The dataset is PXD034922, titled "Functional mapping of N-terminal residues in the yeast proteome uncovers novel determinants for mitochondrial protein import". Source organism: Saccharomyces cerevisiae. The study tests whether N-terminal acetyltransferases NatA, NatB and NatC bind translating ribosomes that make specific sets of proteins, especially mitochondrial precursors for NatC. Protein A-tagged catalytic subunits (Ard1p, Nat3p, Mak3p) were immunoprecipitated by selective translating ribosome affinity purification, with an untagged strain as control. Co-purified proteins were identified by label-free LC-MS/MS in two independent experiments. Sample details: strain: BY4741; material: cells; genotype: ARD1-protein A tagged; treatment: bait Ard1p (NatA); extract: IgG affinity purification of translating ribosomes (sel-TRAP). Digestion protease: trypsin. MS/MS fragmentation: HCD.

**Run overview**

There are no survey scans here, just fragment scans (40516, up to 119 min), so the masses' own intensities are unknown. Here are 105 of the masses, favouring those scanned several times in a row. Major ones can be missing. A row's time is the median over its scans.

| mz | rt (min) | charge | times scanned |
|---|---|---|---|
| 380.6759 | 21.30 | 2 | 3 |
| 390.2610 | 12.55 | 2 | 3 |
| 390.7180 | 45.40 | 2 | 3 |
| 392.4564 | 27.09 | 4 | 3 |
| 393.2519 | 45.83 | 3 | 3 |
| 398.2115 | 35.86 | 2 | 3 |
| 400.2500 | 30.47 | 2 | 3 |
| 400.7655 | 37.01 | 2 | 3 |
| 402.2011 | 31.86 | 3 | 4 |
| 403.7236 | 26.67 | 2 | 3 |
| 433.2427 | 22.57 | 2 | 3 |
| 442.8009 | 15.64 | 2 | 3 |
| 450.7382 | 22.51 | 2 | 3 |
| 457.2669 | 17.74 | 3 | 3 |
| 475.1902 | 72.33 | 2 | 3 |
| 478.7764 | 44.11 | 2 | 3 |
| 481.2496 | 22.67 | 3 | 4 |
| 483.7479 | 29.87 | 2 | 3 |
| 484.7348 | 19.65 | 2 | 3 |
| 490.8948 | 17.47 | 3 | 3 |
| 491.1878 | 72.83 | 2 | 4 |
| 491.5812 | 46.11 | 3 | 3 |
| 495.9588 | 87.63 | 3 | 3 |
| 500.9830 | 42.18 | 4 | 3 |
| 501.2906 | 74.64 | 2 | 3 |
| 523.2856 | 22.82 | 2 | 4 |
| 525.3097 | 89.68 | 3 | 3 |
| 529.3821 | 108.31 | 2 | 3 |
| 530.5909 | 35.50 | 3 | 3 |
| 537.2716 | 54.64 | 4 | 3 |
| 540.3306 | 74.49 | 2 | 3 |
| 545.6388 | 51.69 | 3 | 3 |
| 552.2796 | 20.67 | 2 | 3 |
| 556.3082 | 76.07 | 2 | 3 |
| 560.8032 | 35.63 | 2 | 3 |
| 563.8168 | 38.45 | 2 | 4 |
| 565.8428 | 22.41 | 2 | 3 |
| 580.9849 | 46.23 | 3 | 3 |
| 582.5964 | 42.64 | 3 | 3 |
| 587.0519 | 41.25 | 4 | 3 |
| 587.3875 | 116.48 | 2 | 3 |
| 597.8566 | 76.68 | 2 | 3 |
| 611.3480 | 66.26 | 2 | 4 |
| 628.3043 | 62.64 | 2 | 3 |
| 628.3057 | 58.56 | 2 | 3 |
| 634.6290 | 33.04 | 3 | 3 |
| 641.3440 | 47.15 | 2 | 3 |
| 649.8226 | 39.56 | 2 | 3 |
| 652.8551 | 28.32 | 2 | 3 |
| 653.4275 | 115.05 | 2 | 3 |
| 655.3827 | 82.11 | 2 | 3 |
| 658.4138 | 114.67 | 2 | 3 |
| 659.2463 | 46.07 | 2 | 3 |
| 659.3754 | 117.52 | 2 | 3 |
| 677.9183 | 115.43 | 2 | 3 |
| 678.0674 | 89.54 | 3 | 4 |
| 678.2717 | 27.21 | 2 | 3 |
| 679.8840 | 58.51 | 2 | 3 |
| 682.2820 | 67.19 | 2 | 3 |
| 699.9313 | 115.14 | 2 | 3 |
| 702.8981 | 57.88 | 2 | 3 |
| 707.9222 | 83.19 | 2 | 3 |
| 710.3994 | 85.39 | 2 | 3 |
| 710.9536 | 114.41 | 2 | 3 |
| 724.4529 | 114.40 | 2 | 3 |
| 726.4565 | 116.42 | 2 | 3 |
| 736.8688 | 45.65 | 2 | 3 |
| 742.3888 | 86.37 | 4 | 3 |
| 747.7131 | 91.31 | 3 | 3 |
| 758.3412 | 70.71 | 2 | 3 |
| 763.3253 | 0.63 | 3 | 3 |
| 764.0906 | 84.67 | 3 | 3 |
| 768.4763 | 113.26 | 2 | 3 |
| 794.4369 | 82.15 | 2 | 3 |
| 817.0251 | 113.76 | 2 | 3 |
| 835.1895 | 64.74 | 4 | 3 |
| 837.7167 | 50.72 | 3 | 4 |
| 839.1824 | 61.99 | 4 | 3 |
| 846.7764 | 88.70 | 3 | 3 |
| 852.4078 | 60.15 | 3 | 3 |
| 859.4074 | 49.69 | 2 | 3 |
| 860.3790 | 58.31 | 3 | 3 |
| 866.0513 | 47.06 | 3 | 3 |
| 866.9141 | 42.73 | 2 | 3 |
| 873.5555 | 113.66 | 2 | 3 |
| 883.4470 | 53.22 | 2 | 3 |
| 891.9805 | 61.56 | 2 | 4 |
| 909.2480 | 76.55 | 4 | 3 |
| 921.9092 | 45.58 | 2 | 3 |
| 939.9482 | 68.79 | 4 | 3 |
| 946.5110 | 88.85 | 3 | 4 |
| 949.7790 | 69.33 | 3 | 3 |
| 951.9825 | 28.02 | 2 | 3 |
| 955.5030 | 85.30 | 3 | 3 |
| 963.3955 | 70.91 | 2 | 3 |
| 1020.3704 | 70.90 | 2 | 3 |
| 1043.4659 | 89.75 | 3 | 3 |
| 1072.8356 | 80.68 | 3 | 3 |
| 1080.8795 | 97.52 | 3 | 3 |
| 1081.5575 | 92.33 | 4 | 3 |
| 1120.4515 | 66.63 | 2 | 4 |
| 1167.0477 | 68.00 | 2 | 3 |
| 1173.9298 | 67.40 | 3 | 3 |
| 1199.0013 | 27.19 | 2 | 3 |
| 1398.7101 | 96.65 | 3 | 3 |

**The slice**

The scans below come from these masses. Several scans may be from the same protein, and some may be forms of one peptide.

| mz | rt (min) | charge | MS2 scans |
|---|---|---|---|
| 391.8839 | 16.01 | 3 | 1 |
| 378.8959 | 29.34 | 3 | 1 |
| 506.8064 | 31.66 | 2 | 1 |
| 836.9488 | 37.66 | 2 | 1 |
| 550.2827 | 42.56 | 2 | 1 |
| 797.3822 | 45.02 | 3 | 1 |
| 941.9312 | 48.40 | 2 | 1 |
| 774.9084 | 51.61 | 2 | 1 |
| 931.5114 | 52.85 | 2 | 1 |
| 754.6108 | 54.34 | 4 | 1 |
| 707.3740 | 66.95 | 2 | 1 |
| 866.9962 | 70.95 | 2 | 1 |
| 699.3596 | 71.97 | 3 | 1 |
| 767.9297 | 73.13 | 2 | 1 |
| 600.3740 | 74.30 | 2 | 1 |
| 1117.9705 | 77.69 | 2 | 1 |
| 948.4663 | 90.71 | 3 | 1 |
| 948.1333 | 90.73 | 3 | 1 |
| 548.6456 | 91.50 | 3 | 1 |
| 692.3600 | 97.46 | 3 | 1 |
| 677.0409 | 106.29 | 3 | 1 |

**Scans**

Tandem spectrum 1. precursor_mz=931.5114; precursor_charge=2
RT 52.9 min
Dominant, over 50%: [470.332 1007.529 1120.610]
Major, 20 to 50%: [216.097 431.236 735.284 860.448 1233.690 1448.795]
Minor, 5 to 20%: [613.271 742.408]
Best hit: VVSQSQIIFTTNIAAGGR (90%)
Protein: Putative ATP-dependent RNA helicase ECM32 (ECM32, P32644)
Fragment assignments: 216.10 internal SQ, 431.24 y5, 742.41 b7, 860.45 y9, 1007.53 y10, 1120.61 y11, 1233.69 y12, 1448.80 y14

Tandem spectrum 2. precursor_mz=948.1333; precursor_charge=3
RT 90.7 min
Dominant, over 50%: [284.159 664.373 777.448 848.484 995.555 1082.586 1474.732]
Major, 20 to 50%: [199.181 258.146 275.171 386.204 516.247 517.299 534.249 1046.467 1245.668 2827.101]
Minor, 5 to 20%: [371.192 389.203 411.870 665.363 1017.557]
Best hit: STLSYPDLNTYLNDYSFALFLEQK (90%)
Protein: Putative ATP-dependent RNA helicase ECM32 (ECM32, P32644)
Fragment assignments: 258.15 y2-NH3, 275.17 y2, 284.16 b3-H2O, 371.19 b4-H2O, 386.20 y3-H2O, 389.20 b4, 517.30 y4, 534.25 b5-H2O, 664.37 y5, 777.45 y6, 848.48 y7, 995.56 y8, 1082.59 y9, 1245.67 y10, 1474.73 y12

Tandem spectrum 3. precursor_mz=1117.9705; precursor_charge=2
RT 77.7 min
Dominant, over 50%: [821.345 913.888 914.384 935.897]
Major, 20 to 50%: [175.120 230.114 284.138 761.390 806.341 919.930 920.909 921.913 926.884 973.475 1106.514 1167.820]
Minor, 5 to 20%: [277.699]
Best hit: no confident match

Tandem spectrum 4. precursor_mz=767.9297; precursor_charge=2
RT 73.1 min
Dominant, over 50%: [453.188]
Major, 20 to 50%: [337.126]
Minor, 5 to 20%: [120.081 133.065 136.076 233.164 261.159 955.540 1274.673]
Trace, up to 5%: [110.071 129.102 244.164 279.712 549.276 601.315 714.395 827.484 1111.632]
Best hit: LFYGVQLLLDEPK (99%)
Protein: Trafficking protein particle complex II-specific subunit 120 (TRS120, Q04183)
Fragment assignments: 120.08 Imm-F, 129.10 y1-H2O, 136.08 Imm-Y, 233.16 a2, 244.16 y2, 261.16 b2, 601.32 y5, 714.40 y6, 827.48 y7, 955.54 y8, 1111.63 y10, 1274.67 b11-NH3

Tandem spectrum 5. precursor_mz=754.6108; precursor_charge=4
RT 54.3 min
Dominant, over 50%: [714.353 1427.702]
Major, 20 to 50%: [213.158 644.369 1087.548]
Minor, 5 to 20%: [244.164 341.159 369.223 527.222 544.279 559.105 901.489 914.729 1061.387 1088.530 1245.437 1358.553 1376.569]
Best hit: VIDDEDDKEVDTTLPGWGEWAGAGSKPK (60%)
Protein: U3 small nucleolar RNA-associated protein 14 (UTP14, Q04500), if the peptide is right
Fragment assignments: 213.16 b2, 244.16 y2, 341.16 internal PGW, 527.22 internal PGWGE, 544.28 y11++, 644.37 y7, 714.35 y14++, 901.49 y9, 1087.55 y11, 1427.70 y14

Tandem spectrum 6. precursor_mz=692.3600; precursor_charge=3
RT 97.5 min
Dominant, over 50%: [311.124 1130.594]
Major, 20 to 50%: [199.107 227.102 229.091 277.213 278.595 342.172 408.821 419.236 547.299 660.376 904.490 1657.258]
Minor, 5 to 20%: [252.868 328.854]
Best hit: NNIFDDILPEMLLQRPF (90%)
Protein: RNA-binding protein NAB6 (NAB6, Q03735)
Fragment assignments: 199.11 internal PE-CO, 227.10 internal PE, 229.09 b2, 342.17 b3, 419.24 y3, 547.30 y4, 660.38 y5, 904.49 y7, 1130.59 y9

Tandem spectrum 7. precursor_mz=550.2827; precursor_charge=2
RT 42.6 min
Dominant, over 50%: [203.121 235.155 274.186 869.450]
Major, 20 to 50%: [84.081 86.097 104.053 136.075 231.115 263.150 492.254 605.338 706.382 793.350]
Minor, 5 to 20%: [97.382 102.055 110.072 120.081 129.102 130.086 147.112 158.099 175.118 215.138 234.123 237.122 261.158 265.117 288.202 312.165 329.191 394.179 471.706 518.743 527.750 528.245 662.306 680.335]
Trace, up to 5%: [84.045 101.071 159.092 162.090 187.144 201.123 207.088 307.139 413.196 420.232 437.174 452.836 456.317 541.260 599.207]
Best hit: MVYTIYPGR (99%)
Protein: Trafficking protein particle complex II-specific subunit 120 (TRS120, Q04183)
Fragment assignments: 86.10 Imm-L/I, 104.05 Imm-M, 136.08 Imm-Y, 175.12 y1, 187.14 internal TI-CO, 203.12 a2, 215.14 internal TI, 231.12 b2, 237.12 internal YT-CO, 265.12 internal YT, 312.17 y3-NH3, 329.19 y3, 394.18 b3, 492.25 y4, 541.26 internal YTIY, 605.34 y5, 706.38 y6, 869.45 y7

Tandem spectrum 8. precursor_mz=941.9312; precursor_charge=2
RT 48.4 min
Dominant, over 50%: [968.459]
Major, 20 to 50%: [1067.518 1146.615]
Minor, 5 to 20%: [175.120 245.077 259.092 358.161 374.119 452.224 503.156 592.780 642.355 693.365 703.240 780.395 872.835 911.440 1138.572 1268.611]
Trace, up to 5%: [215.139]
Best hit: IEDEEEAVGMSQLNYR (99%)
Protein: RNA-binding protein NAB6 (NAB6, Q03735)
Fragment assignments: 175.12 y1, 215.14 a2, 245.08 internal ED, 259.09 internal EE, 358.16 b3, 374.12 internal EDE, 452.22 y3, 693.37 y5, 780.40 y6, 911.44 y7, 968.46 y8, 1067.52 y9, 1138.57 y10

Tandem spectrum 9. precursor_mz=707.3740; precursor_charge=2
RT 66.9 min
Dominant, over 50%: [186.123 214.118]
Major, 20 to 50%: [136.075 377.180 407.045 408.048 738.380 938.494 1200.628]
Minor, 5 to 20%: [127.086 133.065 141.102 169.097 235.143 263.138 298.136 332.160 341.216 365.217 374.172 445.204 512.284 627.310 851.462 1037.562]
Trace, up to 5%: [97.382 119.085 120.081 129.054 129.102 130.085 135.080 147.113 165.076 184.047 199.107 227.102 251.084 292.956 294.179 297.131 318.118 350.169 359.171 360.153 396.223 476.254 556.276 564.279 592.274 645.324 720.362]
Best hit: NVYVSLPEFAFK (99%)
Protein: RNA-binding protein NAB6 (NAB6, Q03735)
Fragment assignments: 120.08 Imm-F, 129.10 y1-H2O, 130.09 y1-NH3, 136.08 Imm-Y, 147.11 y1, 186.12 a2, 199.11 internal PE-CO, 214.12 b2, 227.10 internal PE, 235.14 internal VY-CO, 263.14 internal VY, 294.18 y2, 332.16 internal YVS-H2O, 350.17 internal YVS, 359.17 b3-H2O, 360.15 b3-NH3, 365.22 y3, 374.17 internal PEF, 377.18 b3, 445.20 internal PEFA, 512.28 y4, 592.27 internal PEFAF, 720.36 y6-H2O, 738.38 y6, 851.46 y7, 938.49 y8, 1037.56 y9, 1200.63 y10

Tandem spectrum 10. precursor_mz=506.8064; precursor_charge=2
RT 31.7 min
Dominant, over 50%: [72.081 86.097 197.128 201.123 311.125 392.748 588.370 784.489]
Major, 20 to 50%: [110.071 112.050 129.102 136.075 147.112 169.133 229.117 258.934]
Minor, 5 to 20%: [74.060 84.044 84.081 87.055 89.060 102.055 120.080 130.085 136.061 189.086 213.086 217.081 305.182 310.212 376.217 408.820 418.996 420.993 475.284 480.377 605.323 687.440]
Best hit: VEPVLVASAK (99%)
Protein: Large ribosomal subunit protein eL31A (RPL31A, P0C2H8) (or a close relative)
Fragment assignments: 72.08 Imm-V, 84.04 Imm-E-H2O, 84.08 Imm-K-NH3, 86.10 Imm-L/I, 102.06 Imm-E, 129.10 y1-H2O, 130.09 y1-NH3, 147.11 y1, 169.13 internal PV-CO, 197.13 internal PV, 201.12 a2, 229.12 b2, 305.18 y3, 310.21 internal PVL, 376.22 y4, 392.75 y8++, 475.28 y5, 588.37 y6, 687.44 y7, 784.49 y8

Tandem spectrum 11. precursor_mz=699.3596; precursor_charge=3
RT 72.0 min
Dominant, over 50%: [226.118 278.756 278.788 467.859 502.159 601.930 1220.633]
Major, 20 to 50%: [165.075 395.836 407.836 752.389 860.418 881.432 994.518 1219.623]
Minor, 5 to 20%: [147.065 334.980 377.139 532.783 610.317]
Best hit: QLSSFSNIPQLETSLFER (90%)
Protein: Putative ATP-dependent RNA helicase ECM32 (ECM32, P32644)
Fragment assignments: 226.12 y3++, 610.32 y10++, 752.39 y6, 860.42 b8-NH3, 881.43 y7, 994.52 y8, 1219.62 y10

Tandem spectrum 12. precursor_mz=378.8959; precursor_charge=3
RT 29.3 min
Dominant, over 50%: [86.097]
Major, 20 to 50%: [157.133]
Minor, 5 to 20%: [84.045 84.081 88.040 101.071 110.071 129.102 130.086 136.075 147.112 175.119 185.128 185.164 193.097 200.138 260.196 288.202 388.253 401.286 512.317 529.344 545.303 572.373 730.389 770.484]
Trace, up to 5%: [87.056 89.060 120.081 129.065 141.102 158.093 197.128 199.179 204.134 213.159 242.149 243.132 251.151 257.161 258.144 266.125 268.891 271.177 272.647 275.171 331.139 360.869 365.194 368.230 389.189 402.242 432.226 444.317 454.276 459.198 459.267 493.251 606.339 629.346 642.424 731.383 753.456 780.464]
Best hit: NIHQLQIIR (99%)
Protein: Putative ATP-dependent RNA helicase ECM32 (ECM32, P32644)
Fragment assignments: 84.05 Imm-Q-NH3, 86.10 Imm-L/I, 87.06 a1, 101.07 Imm-Q, 110.07 Imm-H, 158.09 y1-NH3, 175.12 y1, 200.14 a2, 242.15 internal QL, 251.15 internal IH, 266.13 internal HQ, 271.18 y2-NH3, 288.20 y2, 365.19 b3, 401.29 y3, 454.28 y7++, 493.25 b4, 512.32 y4-NH3, 529.34 y4, 606.34 b5, 642.42 y5, 753.46 y6-NH3, 770.48 y6

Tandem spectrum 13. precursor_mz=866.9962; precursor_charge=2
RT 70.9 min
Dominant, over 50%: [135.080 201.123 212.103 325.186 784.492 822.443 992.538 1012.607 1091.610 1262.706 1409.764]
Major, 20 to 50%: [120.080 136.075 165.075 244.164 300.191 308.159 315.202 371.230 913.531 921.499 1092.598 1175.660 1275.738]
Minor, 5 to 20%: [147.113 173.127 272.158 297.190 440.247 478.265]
Best hit: SLVASALVATSLAAYAPK (99%)
Protein: Cell wall mannoprotein PIR1 (PIR1, Q03178)
Fragment assignments: 136.08 Imm-Y, 147.11 y1, 173.13 a2, 201.12 b2, 244.16 y2, 272.16 internal SAL, 297.19 y3-H2O, 300.19 b3, 315.20 y3, 371.23 b4, 440.25 b5-H2O, 478.27 y4, 913.53 b10, 921.50 y9, 992.54 y10, 1091.61 y11, 1275.74 y13

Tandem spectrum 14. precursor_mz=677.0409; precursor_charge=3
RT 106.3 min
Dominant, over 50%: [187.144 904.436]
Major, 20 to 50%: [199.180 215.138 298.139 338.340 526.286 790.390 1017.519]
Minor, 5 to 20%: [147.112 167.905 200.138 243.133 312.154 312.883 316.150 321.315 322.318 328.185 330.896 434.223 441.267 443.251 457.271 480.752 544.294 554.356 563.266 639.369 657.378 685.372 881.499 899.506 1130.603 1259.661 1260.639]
Best hit: TLIDTIIELLNINESEAK (99%)
Protein: Trafficking protein particle complex II-specific subunit 120 (TRS120, Q04183)
Fragment assignments: 147.11 y1, 187.14 a2, 200.14 y2-H2O, 215.14 b2, 243.13 internal IE, 434.22 y4, 443.25 b4, 526.29 b5-H2O, 544.29 b5, 563.27 y5, 639.37 b6-H2O, 657.38 b6, 790.39 y7, 881.50 b8-H2O, 899.51 b8, 904.44 y8, 1017.52 y9, 1130.60 y10

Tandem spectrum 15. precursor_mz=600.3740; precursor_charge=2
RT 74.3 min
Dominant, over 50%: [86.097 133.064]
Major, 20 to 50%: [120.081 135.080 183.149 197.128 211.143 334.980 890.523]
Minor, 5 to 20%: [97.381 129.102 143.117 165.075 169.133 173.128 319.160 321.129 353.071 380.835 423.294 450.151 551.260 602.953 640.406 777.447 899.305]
Best hit: VPILVFLVGDK (90%)
Protein: Trafficking protein particle complex II-specific subunit 120 (TRS120, Q04183)
Fragment assignments: 86.10 Imm-L/I, 120.08 Imm-F, 129.10 y1-H2O, 169.13 a2, 183.15 internal PI-CO, 197.13 b2, 211.14 internal PI, 319.16 y3, 423.29 b4, 777.45 y7, 890.52 y8

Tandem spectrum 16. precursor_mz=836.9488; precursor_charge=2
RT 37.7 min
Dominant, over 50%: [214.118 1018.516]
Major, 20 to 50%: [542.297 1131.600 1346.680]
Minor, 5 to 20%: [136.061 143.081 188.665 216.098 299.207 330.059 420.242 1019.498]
Best hit: AAAISQIGDGQIQATTK (90%)
Protein: Cell wall mannoprotein PIR1 (PIR1, Q03178)
Fragment assignments: 143.08 b2, 214.12 b3, 216.10 internal SQ, 420.24 y4, 542.30 b6, 1018.52 y10, 1131.60 y11, 1346.68 y13

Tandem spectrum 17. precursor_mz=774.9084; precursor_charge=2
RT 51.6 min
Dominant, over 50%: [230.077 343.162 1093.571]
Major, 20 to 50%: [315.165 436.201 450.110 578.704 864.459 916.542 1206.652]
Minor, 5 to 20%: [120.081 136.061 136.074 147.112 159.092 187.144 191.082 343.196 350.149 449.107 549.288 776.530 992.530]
Best hit: DGGLITQTTIISSDK (99%)
Protein: Ribosome biogenesis protein MAK21 (MAK21, Q12176)
Fragment assignments: 147.11 y1, 230.08 b3, 315.17 a4, 343.16 b4, 343.20 internal ITQ, 436.20 y4, 549.29 y5, 864.46 y8, 992.53 y9, 1093.57 y10, 1206.65 y11

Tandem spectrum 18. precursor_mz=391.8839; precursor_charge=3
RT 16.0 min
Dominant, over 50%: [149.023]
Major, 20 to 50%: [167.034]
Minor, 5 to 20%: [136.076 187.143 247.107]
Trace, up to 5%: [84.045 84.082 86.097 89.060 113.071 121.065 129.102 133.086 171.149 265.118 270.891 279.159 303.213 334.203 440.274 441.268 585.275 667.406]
Best hit: EYTINLHKR (90%)
Protein: Large ribosomal subunit protein eL31A (RPL31A, P0C2H8) (or a close relative)
Fragment assignments: 84.05 Imm-E-H2O, 84.08 Imm-K-NH3, 86.10 Imm-L/I, 136.08 Imm-Y, 265.12 a2, 303.21 y2, 334.20 y5++, 440.27 y3, 441.27 y7++, 667.41 y5

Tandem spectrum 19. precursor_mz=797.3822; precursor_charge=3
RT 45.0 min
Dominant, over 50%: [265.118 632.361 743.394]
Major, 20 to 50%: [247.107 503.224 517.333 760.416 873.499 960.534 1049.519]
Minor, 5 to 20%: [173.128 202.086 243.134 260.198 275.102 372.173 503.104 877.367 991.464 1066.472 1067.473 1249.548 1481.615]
Best hit: EYSETERPSTSYSLQN(+0.98)GSILK (90%)
Protein: Putative ATP-dependent RNA helicase ECM32 (ECM32, P32644)
Fragment assignments: 260.20 y2, 265.12 a2, 275.10 b2-H2O, 517.33 y5, 632.36 y6, 743.39 y7-NH3, 760.42 y7, 873.50 y8, 877.37 b7-H2O, 960.53 y9, 1049.52 y19++, 1249.55 b11-H2O

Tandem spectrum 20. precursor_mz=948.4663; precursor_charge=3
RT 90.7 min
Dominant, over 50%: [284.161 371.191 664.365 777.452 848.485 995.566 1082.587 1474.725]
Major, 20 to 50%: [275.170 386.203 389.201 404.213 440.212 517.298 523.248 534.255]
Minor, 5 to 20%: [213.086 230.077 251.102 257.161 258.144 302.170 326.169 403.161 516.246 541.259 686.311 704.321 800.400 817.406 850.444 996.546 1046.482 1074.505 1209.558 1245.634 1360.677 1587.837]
Best hit: STLSYPDLNTYLNDYSFALFLEQK isolated at M+1 (99%)
Protein: Putative ATP-dependent RNA helicase ECM32 (ECM32, P32644)
Fragment assignments: 213.09 internal PD, 230.08 internal ND, 251.10 internal SY, 257.16 y2-H2O, 258.14 y2-NH3, 275.17 y2, 284.16 b3-H2O, 302.17 b3, 326.17 internal PDL, 371.19 b4-H2O, 386.20 y3-H2O, 389.20 b4, 404.21 y3, 440.21 internal PDLN, 517.30 y4, 534.26 b5-H2O, 541.26 internal PDLNT, 664.37 y5, 704.32 internal PDLNTY, 777.45 y6, 848.49 y7, 995.57 y8, 1074.51 b10-H2O, 1082.59 y9, 1245.63 y10, 1360.68 y11, 1474.73 y12

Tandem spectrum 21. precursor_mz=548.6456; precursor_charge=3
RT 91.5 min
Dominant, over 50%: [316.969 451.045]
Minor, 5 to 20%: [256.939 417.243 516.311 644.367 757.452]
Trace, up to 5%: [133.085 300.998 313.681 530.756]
Best hit: TSTIEEIIIQVIER (90%)
Protein: Putative ATP-dependent RNA helicase ECM32 (ECM32, P32644)
Fragment assignments: 313.68 y5-H2O++, 417.24 y3, 516.31 y4, 644.37 y5, 757.45 y6

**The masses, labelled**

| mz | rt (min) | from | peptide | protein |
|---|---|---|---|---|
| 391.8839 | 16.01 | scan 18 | EYTINLHKR | RPL31A (or a close relative) |
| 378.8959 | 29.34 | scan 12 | NIHQLQIIR | ECM32 |
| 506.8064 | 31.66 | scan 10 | VEPVLVASAK | RPL31A (or a close relative) |
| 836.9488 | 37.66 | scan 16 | AAAISQIGDGQIQATTK | PIR1 |
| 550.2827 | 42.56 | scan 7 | MVYTIYPGR | TRS120 |
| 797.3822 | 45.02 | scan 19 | EYSETERPSTSYSLQN(+0.98)GSILK | ECM32 |
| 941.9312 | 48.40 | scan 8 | IEDEEEAVGMSQLNYR | NAB6 |
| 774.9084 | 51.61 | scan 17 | DGGLITQTTIISSDK | MAK21 |
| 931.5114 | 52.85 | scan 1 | VVSQSQIIFTTNIAAGGR | ECM32 |
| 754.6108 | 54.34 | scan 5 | VIDDEDDKEVDTTLPGWGEWAGAGSKPK (uncertain) | UTP14, if the peptide is right |
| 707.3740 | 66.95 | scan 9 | NVYVSLPEFAFK | NAB6 |
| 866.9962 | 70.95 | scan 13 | SLVASALVATSLAAYAPK | PIR1 |
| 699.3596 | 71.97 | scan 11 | QLSSFSNIPQLETSLFER | ECM32 |
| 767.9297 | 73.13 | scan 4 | LFYGVQLLLDEPK | TRS120 |
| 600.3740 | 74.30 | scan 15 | VPILVFLVGDK | TRS120 |
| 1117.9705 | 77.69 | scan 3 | no label | - |
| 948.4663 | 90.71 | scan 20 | STLSYPDLNTYLNDYSFALFLEQK isolated at M+1 | ECM32 |
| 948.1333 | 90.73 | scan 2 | STLSYPDLNTYLNDYSFALFLEQK | ECM32 |
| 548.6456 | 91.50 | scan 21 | TSTIEEIIIQVIER | ECM32 |
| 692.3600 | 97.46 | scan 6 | NNIFDDILPEMLLQRPF | NAB6 |
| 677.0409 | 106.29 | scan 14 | TLIDTIIELLNINESEAK | TRS120 |

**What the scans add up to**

- Scans 1, 2, 11, 12, 19, 20 and 21: 6 peptides of Putative ATP-dependent RNA helicase ECM32 (ECM32, P32644). These scans cover residues 47-55, 72-92, 472-495, 677-690, 789-806 and 850-867 of its 1121 residues.
- Scans 4, 7, 14 and 15: 4 peptides of Trafficking protein particle complex II-specific subunit 120 (TRS120, Q04183). These scans cover residues 556-573, 718-728 and 1160-1181 of its 1289 residues.
- Scans 6, 8 and 9: 3 peptides of RNA-binding protein NAB6 (NAB6, Q03735). These scans cover residues 181-197, 745-756 and 1030-1045 of its 1134 residues.
- Scans 10 and 18: 2 peptides of Large ribosomal subunit protein eL31A (RPL31A, P0C2H8). These scans cover residues 11-19 and 93-102 of its 113 residues. Each could also come from a close relative.
- Scans 13 and 16: 2 peptides of Cell wall mannoprotein PIR1 (PIR1, Q03178). These scans cover residues 6-23 and 64-80 of its 341 residues.